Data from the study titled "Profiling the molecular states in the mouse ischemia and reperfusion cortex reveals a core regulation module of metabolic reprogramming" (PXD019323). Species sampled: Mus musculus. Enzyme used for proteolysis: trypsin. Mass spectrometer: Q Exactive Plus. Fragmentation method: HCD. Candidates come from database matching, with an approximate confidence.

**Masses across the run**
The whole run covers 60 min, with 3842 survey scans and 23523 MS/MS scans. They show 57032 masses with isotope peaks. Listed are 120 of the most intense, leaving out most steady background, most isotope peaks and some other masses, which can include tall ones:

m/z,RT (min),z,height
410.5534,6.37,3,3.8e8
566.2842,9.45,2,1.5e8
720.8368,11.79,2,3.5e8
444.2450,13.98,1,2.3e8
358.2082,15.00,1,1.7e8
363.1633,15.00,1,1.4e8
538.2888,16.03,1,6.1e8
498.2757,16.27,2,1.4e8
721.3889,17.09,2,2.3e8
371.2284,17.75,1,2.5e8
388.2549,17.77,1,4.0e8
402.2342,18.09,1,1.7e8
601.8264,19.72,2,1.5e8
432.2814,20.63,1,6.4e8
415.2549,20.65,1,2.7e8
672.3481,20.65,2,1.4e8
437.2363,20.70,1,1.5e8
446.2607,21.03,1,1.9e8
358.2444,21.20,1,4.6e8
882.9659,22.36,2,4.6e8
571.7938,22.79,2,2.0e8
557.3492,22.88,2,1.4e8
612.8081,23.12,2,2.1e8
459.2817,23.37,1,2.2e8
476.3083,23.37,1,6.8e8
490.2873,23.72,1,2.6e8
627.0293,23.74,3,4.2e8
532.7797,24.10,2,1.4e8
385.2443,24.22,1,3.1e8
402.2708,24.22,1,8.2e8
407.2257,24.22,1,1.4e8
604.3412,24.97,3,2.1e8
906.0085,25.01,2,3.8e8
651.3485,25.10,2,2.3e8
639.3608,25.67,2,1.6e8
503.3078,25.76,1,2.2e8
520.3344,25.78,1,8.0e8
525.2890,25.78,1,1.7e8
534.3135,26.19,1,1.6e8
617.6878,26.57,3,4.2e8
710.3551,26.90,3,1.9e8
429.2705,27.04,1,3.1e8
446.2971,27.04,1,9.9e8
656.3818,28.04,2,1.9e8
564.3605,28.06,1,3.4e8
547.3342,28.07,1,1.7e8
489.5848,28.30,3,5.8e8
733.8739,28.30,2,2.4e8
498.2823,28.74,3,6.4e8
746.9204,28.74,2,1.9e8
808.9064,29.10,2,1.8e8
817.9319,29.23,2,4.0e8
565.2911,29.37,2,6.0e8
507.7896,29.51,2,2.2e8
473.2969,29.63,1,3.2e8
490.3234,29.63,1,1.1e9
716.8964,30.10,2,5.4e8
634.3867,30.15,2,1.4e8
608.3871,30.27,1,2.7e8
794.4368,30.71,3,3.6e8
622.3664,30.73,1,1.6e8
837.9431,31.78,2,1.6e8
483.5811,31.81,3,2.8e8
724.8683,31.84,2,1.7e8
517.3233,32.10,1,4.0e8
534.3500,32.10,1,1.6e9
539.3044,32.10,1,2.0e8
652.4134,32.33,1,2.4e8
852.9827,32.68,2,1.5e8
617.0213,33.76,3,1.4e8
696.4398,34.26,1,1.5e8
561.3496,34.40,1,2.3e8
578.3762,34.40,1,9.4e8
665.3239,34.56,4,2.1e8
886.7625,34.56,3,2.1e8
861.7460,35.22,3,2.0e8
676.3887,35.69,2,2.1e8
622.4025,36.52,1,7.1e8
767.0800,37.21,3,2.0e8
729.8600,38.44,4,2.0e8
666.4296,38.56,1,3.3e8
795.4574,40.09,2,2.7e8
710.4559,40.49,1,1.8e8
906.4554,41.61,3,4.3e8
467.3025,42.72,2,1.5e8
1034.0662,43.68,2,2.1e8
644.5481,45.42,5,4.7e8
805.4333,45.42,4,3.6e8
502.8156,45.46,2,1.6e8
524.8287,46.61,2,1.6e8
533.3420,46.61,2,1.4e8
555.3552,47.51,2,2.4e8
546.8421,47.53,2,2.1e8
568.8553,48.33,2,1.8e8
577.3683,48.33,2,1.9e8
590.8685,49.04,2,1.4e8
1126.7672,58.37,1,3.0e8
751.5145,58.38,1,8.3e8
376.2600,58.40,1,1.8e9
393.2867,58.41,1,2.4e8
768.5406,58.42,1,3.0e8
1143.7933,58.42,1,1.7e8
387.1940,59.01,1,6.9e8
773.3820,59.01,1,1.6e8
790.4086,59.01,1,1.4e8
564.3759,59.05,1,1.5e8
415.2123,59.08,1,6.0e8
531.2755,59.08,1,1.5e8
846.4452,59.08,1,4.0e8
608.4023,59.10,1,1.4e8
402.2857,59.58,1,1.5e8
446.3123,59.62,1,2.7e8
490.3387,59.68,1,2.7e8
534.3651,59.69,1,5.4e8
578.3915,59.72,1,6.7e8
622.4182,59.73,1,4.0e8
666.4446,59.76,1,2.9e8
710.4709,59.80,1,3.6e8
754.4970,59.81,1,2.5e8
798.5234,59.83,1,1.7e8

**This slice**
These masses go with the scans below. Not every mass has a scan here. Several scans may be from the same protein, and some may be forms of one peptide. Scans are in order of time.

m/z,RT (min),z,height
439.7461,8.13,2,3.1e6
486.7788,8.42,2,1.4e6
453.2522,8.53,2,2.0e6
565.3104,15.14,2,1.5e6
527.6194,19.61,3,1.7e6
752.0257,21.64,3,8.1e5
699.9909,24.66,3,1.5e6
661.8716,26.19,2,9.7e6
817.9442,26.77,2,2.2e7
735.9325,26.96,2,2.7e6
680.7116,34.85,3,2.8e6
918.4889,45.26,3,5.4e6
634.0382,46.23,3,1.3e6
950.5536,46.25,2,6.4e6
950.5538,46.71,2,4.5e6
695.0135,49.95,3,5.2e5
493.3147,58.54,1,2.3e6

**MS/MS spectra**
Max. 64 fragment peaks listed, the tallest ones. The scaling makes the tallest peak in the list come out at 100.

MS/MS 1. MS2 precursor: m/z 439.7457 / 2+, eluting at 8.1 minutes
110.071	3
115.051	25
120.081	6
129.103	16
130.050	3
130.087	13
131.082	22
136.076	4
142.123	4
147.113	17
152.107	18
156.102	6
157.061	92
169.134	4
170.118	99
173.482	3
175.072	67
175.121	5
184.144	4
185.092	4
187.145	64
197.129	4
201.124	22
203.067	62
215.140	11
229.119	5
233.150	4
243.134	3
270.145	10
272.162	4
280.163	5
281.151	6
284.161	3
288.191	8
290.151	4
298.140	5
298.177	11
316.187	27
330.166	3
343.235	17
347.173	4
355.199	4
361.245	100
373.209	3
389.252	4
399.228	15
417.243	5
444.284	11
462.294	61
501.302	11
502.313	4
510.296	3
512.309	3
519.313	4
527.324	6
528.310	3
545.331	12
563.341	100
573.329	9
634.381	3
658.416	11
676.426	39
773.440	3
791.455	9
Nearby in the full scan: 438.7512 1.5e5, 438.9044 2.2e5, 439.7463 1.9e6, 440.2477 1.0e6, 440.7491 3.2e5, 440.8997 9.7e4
Fragment matches: 129.103 = y1-H2O, 130.087 = y1-NH3, 147.113 = y1, 175.072 = a2, 187.145 = internal LT-CO, 197.129 = internal LT-H2O, 201.124 = internal DL-CO, 203.067 = b2, 215.140 = internal LT, 229.119 = internal DL, 288.191 = internal TK(hib)-CO, 298.140 = b3-H2O, 298.177 = internal TK(hib)-H2O, 316.187 = internal TK(hib), 330.166 = internal DLT, 343.235 = y2-H2O, 361.245 = y2, 444.284 = y3-H2O, 462.294 = y3, 545.331 = y4-H2O, 563.341 = y4, 658.416 = y5-H2O, 676.426 = y5, 773.440 = y6-H2O, 791.455 = y6
Proposed sequence: SDLTTK(hib)K [probable, 90%]

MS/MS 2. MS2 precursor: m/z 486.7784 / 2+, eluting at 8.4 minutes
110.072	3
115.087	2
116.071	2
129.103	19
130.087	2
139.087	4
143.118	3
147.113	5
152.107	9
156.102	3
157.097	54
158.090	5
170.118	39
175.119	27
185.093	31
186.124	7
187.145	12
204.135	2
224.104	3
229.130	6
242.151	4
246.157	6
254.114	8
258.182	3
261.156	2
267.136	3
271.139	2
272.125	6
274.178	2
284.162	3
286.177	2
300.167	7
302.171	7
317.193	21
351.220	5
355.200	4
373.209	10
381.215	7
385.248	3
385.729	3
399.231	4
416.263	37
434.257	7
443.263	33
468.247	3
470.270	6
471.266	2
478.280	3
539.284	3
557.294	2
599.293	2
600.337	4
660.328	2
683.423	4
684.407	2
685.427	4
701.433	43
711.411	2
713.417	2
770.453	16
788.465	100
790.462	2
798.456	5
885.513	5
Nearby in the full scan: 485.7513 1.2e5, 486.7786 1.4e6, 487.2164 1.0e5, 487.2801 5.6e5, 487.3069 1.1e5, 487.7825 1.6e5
Fragment matches: 157.097 = a2, 158.090 = y1-NH3, 175.119 = y1, 185.093 = b2, 229.130 = y2-NH3, 242.151 = internal AVA, 246.157 = y2, 254.114 = b3-H2O, 258.182 = internal K(hib)A-CO, 272.125 = b3, 274.178 = internal SK(hib)-CO, 284.162 = internal SK(hib)-H2O, 286.177 = internal K(hib)A, 300.167 = y3-NH3, 302.171 = internal SK(hib), 317.193 = y3, 351.220 = y6 2+, 355.200 = b7-H2O 2+, 373.209 = internal SK(hib)A, 385.248 = internal K(hib)AV, 385.729 = y7-H2O 2+, 416.263 = y4, 434.257 = y8-H2O 2+, 443.263 = y8 2+, 468.247 = b4-H2O, 470.270 = y5-NH3, 539.284 = b5-H2O, 557.294 = b5, 684.407 = y6-NH3, 701.433 = y6, 770.453 = y7-H2O, 788.465 = y7, 885.513 = y8
Proposed sequence: SPSK(hib)AVAAR [probable, 90%]

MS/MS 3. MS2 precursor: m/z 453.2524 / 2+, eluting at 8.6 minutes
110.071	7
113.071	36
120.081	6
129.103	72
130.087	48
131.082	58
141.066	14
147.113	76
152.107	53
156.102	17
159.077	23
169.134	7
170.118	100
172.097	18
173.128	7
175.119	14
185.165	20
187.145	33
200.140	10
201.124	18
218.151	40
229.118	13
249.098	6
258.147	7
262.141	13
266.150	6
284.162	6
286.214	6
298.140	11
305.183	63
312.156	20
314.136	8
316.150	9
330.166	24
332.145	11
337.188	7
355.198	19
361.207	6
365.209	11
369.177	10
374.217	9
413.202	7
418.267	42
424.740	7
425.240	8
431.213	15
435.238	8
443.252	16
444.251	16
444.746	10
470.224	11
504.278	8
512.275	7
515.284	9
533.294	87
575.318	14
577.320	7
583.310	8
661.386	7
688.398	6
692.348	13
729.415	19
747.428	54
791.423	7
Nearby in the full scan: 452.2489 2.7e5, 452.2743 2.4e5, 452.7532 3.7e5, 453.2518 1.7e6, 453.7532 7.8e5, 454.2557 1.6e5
Fragment matches: 129.103 = y1-H2O, 130.087 = y1-NH3, 131.082 = a2, 141.066 = b2-H2O, 147.113 = y1, 159.077 = b2, 200.140 = y2-H2O, 201.124 = y2-NH3, 218.151 = y2, 229.118 = internal DL, 258.147 = y5-H2O 2+, 298.140 = internal DLS-H2O, 305.183 = y3, 316.150 = internal DLS, 330.166 = internal K(hib)D, 355.198 = b3-H2O, 365.209 = y6-H2O 2+, 374.217 = y6 2+, 413.202 = internal TK(hib)D-H2O, 418.267 = y4, 424.740 = y7 2+, 431.213 = internal TK(hib)D, 443.252 = internal K(hib)DL, 444.251 = prec-H2O 2+, 470.224 = b4-H2O, 515.284 = y5-H2O, 533.294 = y5, 583.310 = b5-H2O, 729.415 = y6-H2O, 747.428 = y6
Proposed sequence: GTK(hib)DLSAK [probable, 90%]

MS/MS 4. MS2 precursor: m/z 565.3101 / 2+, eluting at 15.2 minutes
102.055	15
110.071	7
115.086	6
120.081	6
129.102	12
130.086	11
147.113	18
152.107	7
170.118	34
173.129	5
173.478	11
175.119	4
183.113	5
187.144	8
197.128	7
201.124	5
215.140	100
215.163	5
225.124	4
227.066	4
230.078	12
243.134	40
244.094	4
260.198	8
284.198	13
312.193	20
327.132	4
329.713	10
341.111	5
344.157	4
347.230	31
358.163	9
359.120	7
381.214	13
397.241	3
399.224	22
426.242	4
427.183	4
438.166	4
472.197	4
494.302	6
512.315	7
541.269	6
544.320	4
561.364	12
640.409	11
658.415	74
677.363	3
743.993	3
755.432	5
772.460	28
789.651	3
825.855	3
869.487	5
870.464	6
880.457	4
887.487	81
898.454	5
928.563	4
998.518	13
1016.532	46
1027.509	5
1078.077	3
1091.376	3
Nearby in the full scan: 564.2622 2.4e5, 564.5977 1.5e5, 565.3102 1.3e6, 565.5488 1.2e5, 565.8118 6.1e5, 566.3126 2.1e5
Fragment matches: 102.055 = imm. E, 129.102 = y1-H2O, 130.086 = y1-NH3, 147.113 = y1, 173.129 = internal SL-CO, 183.113 = internal SL-H2O, 201.124 = internal SL, 215.140 = a2, 225.124 = b2-H2O, 230.078 = internal DN, 243.134 = b2, 260.198 = y2, 284.198 = internal PK(hib)-CO, 312.193 = internal PK(hib), 327.132 = internal DNP, 329.713 = y5 2+, 341.111 = internal EDN-H2O, 347.230 = y3, 358.163 = b3, 359.120 = internal EDN, 381.214 = internal PK(hib)S-H2O, 399.224 = internal PK(hib)S, 561.364 = y4, 640.409 = y5-H2O, 658.415 = y5, 755.432 = y6-NH3, 772.460 = y6, 869.487 = y7-H2O, 870.464 = y7-NH3, 887.487 = y7, 998.518 = y8-H2O, 1016.532 = y8
Proposed sequence: LEDNPK(hib)SLK [probable, 90%]

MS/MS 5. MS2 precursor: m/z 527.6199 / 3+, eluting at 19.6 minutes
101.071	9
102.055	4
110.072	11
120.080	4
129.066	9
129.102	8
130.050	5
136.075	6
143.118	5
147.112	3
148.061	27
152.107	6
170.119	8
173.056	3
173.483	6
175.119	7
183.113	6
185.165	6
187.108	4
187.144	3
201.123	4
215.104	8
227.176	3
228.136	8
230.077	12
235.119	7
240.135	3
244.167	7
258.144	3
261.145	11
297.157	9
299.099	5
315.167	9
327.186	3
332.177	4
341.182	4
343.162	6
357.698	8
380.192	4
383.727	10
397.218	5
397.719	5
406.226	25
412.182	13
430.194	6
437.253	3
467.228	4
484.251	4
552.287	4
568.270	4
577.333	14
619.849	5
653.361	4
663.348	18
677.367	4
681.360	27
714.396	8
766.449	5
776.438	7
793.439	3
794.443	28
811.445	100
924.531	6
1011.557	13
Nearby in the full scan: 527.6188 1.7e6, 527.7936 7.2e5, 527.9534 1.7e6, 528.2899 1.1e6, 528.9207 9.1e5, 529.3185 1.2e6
Fragment matches: 101.071 = a2, 110.072 = imm. H, 129.066 = b2, 173.056 = internal DG, 175.119 = y1, 183.113 = internal LS-H2O, 187.108 = internal VD-CO, 201.123 = internal LS, 215.104 = internal VD, 228.136 = b3, 230.077 = internal DGG, 235.119 = internal PH, 240.135 = internal GLS-H2O, 258.144 = internal GLS, 315.167 = a4, 343.162 = b4, 357.698 = y5 2+, 397.218 = y6-H2O 2+, 406.226 = y6 2+, 577.333 = y4, 619.849 = y11 2+, 677.367 = y12 2+, 714.396 = y5, 793.439 = y6-H2O, 811.445 = y6, 924.531 = y7, 1011.557 = y8
Proposed sequence: GAVDGGLSIPHSTK(hib)R [probable, 85%]

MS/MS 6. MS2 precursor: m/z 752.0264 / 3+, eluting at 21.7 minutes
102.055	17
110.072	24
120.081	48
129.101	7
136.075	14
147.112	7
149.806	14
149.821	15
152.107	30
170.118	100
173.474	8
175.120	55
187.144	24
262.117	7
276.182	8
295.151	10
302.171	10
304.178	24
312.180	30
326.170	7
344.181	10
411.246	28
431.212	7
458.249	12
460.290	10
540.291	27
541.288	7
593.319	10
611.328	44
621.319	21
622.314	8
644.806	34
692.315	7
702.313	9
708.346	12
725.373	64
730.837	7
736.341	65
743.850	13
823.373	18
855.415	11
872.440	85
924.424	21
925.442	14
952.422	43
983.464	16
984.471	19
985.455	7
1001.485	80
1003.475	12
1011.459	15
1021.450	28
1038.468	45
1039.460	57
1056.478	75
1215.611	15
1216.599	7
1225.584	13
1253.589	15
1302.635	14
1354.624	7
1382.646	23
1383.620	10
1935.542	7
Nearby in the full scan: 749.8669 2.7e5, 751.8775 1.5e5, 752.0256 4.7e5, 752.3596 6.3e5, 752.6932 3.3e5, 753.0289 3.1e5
Fragment matches: 102.055 = imm. E, 110.072 = imm. H, 120.081 = imm. F, 136.075 = imm. Y, 175.120 = y1, 276.182 = a2, 295.151 = y2-NH3, 302.171 = internal SK(hib), 304.178 = b2, 312.180 = y2, 326.170 = internal K(hib)E-H2O, 344.181 = internal K(hib)E, 411.246 = y3, 431.212 = internal ESK(hib), 458.249 = b4, 540.291 = y4, 593.319 = y5-H2O, 611.328 = y5, 621.319 = b5, 708.346 = y6-NH3, 725.373 = y6, 736.341 = b6, 823.373 = b7, 855.415 = y7-NH3, 872.440 = y7, 924.424 = a8, 952.422 = b8, 983.464 = y8-H2O, 984.471 = y8-NH3, 1001.485 = y8, 1011.459 = a9, 1021.450 = b9-H2O, 1039.460 = b9, 1215.611 = y9, 1225.584 = a10, 1253.589 = b10, 1302.635 = y10, 1382.646 = b11
Proposed sequence: RFPGYDSESK(hib)EFNAEVHR [probable, 90%]

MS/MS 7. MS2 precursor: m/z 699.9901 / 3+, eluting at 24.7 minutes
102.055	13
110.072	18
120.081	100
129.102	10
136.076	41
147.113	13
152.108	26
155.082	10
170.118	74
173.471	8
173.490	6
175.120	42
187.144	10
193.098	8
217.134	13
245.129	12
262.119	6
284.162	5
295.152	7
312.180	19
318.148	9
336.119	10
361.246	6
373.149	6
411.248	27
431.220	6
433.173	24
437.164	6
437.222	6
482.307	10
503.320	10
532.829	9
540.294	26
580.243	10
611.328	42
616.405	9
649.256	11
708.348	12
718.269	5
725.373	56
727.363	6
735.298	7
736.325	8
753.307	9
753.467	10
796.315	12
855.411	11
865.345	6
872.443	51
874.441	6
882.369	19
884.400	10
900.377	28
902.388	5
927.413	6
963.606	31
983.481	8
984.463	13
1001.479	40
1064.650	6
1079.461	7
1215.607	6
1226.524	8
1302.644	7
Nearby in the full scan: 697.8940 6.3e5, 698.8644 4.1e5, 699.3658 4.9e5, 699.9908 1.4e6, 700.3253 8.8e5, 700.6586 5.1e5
Against scan 6, this peptide measures about 156.11 Da lighter. Shared peaks include scan 6's y3, y4, y5, y6, y7, y8, y9 and y10. Moved by the same mass: that scan's b6 to 580.243 (b5 here), b8 to 796.315 (b7 here), b11 to 1226.524 (b10 here).
Fragment matches: 102.055 = imm. E, 110.072 = imm. H, 120.081 = imm. F, 136.076 = imm. Y, 155.082 = internal PG, 175.120 = y1, 217.134 = a2, 245.129 = b2, 262.119 = internal FN, 295.152 = y2-NH3, 312.180 = y2, 318.148 = internal PGY, 336.119 = internal GYD, 411.248 = y3, 433.173 = internal PGYD, 540.294 = y4, 580.243 = b5, 611.328 = y5, 649.256 = b6-H2O, 708.348 = y6-NH3, 725.373 = y6, 796.315 = b7, 855.411 = y7-NH3, 865.345 = b8-H2O, 872.443 = y7, 927.413 = y15 2+, 983.481 = y8-H2O, 984.463 = y8-NH3, 1001.479 = y8, 1079.461 = b9-H2O, 1215.607 = y9, 1226.524 = b10, 1302.644 = y10
Proposed sequence: FPGYDSESK(hib)EFNAEVHR [probable, 90%]

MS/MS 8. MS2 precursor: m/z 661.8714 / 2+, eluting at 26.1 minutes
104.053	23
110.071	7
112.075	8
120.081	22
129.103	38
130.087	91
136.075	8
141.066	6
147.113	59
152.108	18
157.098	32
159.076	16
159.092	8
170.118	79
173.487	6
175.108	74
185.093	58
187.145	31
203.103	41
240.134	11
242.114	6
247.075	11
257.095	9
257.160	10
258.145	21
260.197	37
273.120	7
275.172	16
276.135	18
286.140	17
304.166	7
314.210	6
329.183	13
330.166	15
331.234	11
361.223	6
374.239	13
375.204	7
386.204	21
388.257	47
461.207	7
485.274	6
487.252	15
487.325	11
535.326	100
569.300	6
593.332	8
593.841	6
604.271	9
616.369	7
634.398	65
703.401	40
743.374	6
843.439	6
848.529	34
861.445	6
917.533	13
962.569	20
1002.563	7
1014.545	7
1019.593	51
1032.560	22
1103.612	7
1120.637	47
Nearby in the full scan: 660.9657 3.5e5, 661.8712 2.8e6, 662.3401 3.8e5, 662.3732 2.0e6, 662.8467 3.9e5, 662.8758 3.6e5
Fragment matches: 120.081 = imm. F, 129.103 = y1-H2O, 130.087 = y1-NH3, 141.066 = internal TG-H2O, 147.113 = y1, 159.076 = internal TG, 175.108 = a2, 185.093 = b2-H2O, 203.103 = b2, 260.197 = y2, 273.120 = internal TGN, 276.135 = internal FGA, 286.140 = b3-H2O, 304.166 = internal VFG, 314.210 = y3-NH3, 329.183 = internal NK(hib), 331.234 = y3, 375.204 = internal VFGA, 386.204 = internal GNK(hib), 388.257 = y4, 485.274 = internal GNK(hib)V, 487.252 = internal TGNK(hib), 535.326 = y5, 634.398 = y6, 848.529 = y7, 962.569 = y8, 1002.563 = y9-NH3, 1019.593 = y9, 1103.612 = y10-NH3, 1120.637 = y10
Proposed sequence: TTTGNK(hib)VFGALK [probable, 90%]

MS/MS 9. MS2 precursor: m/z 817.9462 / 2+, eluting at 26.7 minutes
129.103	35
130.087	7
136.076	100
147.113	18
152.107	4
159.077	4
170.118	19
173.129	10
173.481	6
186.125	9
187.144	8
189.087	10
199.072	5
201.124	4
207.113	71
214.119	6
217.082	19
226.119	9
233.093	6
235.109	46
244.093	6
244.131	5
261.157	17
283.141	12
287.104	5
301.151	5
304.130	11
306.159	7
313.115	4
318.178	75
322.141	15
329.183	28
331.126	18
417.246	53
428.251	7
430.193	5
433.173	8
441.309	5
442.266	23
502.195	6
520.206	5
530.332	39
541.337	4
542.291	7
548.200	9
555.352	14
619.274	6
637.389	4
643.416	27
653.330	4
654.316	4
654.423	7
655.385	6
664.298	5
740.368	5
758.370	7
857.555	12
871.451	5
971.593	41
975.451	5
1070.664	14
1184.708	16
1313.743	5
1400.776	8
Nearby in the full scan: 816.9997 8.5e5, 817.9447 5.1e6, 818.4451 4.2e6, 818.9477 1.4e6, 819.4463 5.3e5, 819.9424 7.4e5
Fragment matches: 129.103 = y1-H2O, 130.087 = y1-NH3, 136.076 = imm. Y, 147.113 = y1, 159.077 = internal AS, 186.125 = internal NV-CO, 189.087 = internal SE-CO, 199.072 = internal SE-H2O, 207.113 = a2, 214.119 = internal NV, 217.082 = internal SE, 235.109 = b2, 244.093 = internal EN, 244.131 = y2-NH3, 261.157 = y2, 301.151 = y3-NH3, 304.130 = b3-H2O, 313.115 = internal SEN-H2O, 318.178 = y3, 322.141 = b3, 329.183 = internal NK(hib), 331.126 = internal SEN, 417.246 = y4, 428.251 = internal VNK(hib), 430.193 = internal SENV, 433.173 = b4-H2O, 441.309 = internal K(hib)LL, 442.266 = internal NK(hib)L, 530.332 = y5, 541.337 = internal VNK(hib)L, 548.200 = b5-NH3, 555.352 = internal NK(hib)LL, 643.416 = y6, 664.298 = b6, 857.555 = y7, 971.593 = y8, 975.451 = b8-NH3, 1070.664 = y9, 1184.708 = y10, 1313.743 = y11, 1400.776 = y12
Proposed sequence: YASENVNK(hib)LLVGNK [probable, 90%]

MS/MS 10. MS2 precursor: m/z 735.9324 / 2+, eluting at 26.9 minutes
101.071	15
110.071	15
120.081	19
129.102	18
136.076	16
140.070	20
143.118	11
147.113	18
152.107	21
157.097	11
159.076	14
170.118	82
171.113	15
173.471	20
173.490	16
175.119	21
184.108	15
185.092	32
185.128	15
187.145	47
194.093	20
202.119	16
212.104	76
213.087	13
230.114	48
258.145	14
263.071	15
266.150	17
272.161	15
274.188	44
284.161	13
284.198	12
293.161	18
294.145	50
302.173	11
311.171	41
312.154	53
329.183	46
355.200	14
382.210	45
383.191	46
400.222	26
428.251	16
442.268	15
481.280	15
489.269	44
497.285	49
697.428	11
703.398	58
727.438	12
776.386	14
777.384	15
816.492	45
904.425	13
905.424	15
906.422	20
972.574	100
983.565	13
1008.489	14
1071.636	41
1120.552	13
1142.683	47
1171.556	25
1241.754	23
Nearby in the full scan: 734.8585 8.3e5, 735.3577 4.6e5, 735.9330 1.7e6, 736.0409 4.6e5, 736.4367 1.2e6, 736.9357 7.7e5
Fragment matches: 101.071 = a1, 129.102 = y1-H2O, 143.118 = internal VA-CO, 147.113 = y1, 157.097 = internal VG, 171.113 = internal VA, 202.119 = a2, 212.104 = b2-H2O, 213.087 = b2-NH3, 230.114 = b2, 258.145 = y2-H2O, 272.161 = internal TVA, 311.171 = b3-H2O, 312.154 = b3-NH3, 329.183 = b3, 382.210 = b4-H2O, 383.191 = b4-NH3, 400.222 = b4, 428.251 = internal K(hib)NV, 442.268 = internal IK(hib)N, 481.280 = b5-H2O, 489.269 = y4, 703.398 = y5, 816.492 = y6, 972.574 = y8, 1071.636 = y9, 1142.683 = y10, 1241.754 = y11
Proposed sequence: QTVAVGVIK(hib)NVEK [probable, 90%]

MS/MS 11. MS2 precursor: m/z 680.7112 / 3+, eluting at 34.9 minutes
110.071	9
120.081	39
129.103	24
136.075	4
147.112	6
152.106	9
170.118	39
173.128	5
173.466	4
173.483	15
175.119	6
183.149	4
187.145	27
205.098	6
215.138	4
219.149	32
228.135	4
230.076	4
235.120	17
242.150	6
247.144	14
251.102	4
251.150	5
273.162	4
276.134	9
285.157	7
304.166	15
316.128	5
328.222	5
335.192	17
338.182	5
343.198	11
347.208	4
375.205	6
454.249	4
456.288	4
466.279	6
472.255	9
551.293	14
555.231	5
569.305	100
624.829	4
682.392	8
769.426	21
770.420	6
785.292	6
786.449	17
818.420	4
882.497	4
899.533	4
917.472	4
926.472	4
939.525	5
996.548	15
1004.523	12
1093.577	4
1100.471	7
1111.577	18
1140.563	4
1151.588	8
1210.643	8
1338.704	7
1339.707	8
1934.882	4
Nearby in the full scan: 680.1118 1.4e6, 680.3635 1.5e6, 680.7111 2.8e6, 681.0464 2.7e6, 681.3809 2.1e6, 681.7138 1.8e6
Fragment matches: 110.071 = imm. H, 120.081 = imm. F, 129.103 = y1-H2O, 147.112 = y1, 205.098 = internal FG, 219.149 = a2, 228.135 = internal GAV, 230.076 = internal DGG, 235.120 = internal PH, 242.150 = internal GAL, 247.144 = b2, 276.134 = internal FGA, 285.157 = y5 2+, 304.166 = b3, 328.222 = internal LK(hib), 335.192 = y3, 343.198 = b6-NH3 2+, 347.208 = a4, 375.205 = b4, 472.255 = y4, 551.293 = b11 2+, 569.305 = y5, 682.392 = y6, 769.426 = y7, 882.497 = y8, 939.525 = y9, 996.548 = y10, 1093.577 = y11-H2O, 1111.577 = y11, 1210.643 = y12, 1338.704 = y14, 1339.707 = y14 iso1
Proposed sequence: VFGALK(hib)GAVDGGLSIPHSTK [probable, 90%]

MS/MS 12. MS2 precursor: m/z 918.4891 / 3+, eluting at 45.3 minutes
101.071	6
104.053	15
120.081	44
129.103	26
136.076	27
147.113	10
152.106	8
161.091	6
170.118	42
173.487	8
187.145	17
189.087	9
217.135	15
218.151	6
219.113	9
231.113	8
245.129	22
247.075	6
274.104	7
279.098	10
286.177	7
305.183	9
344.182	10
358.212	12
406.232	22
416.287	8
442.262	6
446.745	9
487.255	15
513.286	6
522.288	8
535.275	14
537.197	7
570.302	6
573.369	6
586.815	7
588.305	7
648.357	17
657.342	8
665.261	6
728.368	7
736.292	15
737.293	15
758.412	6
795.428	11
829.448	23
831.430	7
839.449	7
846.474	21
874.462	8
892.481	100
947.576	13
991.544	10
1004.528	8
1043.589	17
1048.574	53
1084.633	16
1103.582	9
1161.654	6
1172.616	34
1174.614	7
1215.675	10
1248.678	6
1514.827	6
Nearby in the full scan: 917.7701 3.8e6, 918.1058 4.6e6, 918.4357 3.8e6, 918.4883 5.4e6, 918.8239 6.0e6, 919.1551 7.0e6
Fragment matches: 120.081 = imm. F, 129.103 = y1-H2O, 147.113 = y1, 161.091 = internal TS-CO, 189.087 = internal TS, 217.135 = internal PF-CO, 218.151 = y2, 219.113 = internal FA, 245.129 = internal PF, 274.104 = internal ADS, 286.177 = internal AK(hib), 305.183 = y3, 344.182 = internal K(hib)E, 358.212 = internal PFL, 406.232 = y4, 442.262 = b4, 446.745 = y8 2+, 487.255 = internal PFLE, 513.286 = b9-H2O 2+, 522.288 = b9 2+, 535.275 = y5, 586.815 = b10 2+, 588.305 = internal PFLET, 648.357 = y6, 758.412 = b7, 795.428 = y7, 829.448 = b8, 874.462 = y8-H2O, 892.481 = y8, 991.544 = y9, 1043.589 = b9, 1048.574 = y10, 1161.654 = y11, 1172.616 = b10, 1174.614 = b21 2+, 1248.678 = y12
Proposed sequence: KVVDNTTAK(hib)EFADSLGVPFLETSAK [probable, 90%]

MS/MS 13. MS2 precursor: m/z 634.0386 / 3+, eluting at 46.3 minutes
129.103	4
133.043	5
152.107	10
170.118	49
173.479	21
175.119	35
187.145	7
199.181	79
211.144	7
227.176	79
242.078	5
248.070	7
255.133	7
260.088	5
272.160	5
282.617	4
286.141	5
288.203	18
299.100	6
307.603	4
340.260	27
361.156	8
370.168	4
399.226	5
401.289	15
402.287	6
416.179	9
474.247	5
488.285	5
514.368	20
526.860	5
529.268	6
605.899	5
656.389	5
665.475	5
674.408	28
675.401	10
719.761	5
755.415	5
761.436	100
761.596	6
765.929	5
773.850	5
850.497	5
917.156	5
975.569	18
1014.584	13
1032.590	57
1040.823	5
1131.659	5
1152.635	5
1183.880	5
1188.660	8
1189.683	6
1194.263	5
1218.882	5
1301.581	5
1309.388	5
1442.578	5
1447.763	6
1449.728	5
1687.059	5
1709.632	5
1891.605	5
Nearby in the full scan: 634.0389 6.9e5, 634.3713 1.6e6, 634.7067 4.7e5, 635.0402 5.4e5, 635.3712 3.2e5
Fragment matches: 133.043 = imm. C(cam), 175.119 = y1, 199.181 = a2, 227.176 = b2, 242.078 = internal GDS-H2O, 248.070 = internal SC(cam), 260.088 = internal GDS, 272.160 = internal GK(hib), 286.141 = internal IGD, 288.203 = y2, 340.260 = b3, 361.156 = internal SC(cam)L, 399.226 = internal LIGD, 401.289 = y3, 488.285 = y7 2+, 514.368 = y4, 674.408 = y5, 761.436 = y6, 850.497 = b9-H2O, 975.569 = y7, 1014.584 = y8-H2O, 1032.590 = y8, 1131.659 = y9, 1447.763 = y13
Proposed sequence: LLLIGDSGVGK(hib)SC(cam)LLLR [probable, 90%]

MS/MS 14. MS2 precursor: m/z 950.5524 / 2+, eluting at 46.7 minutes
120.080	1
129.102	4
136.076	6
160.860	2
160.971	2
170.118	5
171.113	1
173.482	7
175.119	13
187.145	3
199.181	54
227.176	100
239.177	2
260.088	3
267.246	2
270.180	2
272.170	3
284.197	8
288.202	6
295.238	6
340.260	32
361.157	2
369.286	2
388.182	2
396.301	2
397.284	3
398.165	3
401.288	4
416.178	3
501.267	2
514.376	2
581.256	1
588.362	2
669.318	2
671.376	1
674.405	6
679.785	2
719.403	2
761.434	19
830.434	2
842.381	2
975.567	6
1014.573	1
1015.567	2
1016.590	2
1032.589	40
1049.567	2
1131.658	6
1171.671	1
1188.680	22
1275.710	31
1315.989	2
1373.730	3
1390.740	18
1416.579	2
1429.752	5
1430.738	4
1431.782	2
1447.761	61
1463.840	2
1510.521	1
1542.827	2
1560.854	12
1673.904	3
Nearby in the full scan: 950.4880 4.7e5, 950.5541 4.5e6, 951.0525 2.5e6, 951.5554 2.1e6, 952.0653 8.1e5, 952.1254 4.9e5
The same neutral mass as scan 13, at another charge and at about the same time. Shared peaks include scan 13's y3, y4, y5, y6, y7, y8, y9 and y13.
Fragment matches: 171.113 = internal IG, 175.119 = y1, 199.181 = a2, 227.176 = b2, 260.088 = internal GDS, 284.197 = internal LIG, 288.202 = y2, 340.260 = b3, 361.157 = internal SC(cam)L, 397.284 = internal LLIG, 401.288 = y3, 514.376 = y4, 674.405 = y5, 761.434 = y6, 975.567 = y7, 1014.573 = y8-H2O, 1015.567 = y8-NH3, 1032.589 = y8, 1131.658 = y9, 1188.680 = y10, 1275.710 = y11, 1390.740 = y12, 1429.752 = y13-H2O, 1430.738 = y13-NH3, 1447.761 = y13, 1542.827 = y14-H2O, 1560.854 = y14
Proposed sequence: LLLIGDSGVGK(hib)SC(cam)LLLR [probable, 90%]

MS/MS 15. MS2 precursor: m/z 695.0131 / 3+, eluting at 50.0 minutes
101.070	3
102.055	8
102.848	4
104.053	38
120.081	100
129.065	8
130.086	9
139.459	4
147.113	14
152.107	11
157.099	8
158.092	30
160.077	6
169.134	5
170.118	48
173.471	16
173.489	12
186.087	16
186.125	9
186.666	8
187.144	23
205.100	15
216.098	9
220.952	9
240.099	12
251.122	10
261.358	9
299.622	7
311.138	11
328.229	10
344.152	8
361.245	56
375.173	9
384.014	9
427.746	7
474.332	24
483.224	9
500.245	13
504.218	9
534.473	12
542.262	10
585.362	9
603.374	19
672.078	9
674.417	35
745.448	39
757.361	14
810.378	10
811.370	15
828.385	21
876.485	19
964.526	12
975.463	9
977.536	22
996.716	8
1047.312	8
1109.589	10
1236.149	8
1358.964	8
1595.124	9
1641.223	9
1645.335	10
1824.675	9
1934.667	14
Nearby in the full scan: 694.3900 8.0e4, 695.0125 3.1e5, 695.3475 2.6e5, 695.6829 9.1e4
Fragment matches: 101.070 = imm. Q, 102.055 = imm. E, 104.053 = imm. M, 120.081 = imm. F, 130.086 = y1-NH3, 147.113 = y1, 158.092 = a2, 186.087 = b2, 216.098 = internal TN, 361.245 = y2, 375.173 = internal TMAA, 474.332 = y3, 483.224 = b5-NH3, 500.245 = b5, 585.362 = y4-H2O, 603.374 = y4, 674.417 = y5, 745.448 = y6, 757.361 = b7, 810.378 = b8-H2O, 811.370 = b8-NH3, 828.385 = b8, 876.485 = y7, 975.463 = b9, 977.536 = y8
Proposed sequence: NATNVEQAFMTMAAEIK(hib)K [probable, 90%]

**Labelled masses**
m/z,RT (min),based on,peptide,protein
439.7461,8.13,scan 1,SDLTTK(hib)K,Rab1b
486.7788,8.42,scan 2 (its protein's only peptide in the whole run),SPSK(hib)AVAAR,Sec61b (rests on one peptide)
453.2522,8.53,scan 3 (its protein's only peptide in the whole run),GTK(hib)DLSAK,Sec23a (rests on one peptide)
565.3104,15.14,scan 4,LEDNPK(hib)SLK,Eef1a2
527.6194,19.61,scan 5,GAVDGGLSIPHSTK(hib)R,Rpl5
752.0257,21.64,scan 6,RFPGYDSESK(hib)EFNAEVHR,Rpl5
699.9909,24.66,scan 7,FPGYDSESK(hib)EFNAEVHR,Rpl5
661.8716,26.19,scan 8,TTTGNK(hib)VFGALK,Rpl5
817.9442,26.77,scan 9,YASENVNK(hib)LLVGNK,Rab1b (or a close relative)
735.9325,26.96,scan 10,QTVAVGVIK(hib)NVEK,Eef1a2
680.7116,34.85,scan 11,VFGALK(hib)GAVDGGLSIPHSTK,Rpl5
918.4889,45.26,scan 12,KVVDNTTAK(hib)EFADSLGVPFLETSAK,Rab1b
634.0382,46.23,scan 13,LLLIGDSGVGK(hib)SC(cam)LLLR,Rab1b (or a close relative)
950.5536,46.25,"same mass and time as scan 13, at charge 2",LLLIGDSGVGK(hib)SC(cam)LLLR,Rab1b (or a close relative)
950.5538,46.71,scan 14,LLLIGDSGVGK(hib)SC(cam)LLLR,Rab1b (or a close relative)
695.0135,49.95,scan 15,NATNVEQAFMTMAAEIK(hib)K,Rab1b
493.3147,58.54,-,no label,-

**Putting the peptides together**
- Scans 1, 9, 12, 13, 14 and 15: 5 peptides of Ras-related protein Rab-1B (Rab1b, Q9D1G1). These scans cover residues 11-27 and 109-171 of its 201 residues. 2 of the peptides could also come from a close relative.
- Scans 4 and 10: 2 peptides of Elongation factor 1-alpha 2 (Eef1a2, P62631). These scans cover residues 387-395 and 431-443 of its 463 residues.
- Scans 5, 6, 7, 8 and 11: 5 peptides of Large ribosomal subunit protein uL18 (Rpl5, P47962). These scans cover residues 153-196 of its 297 residues.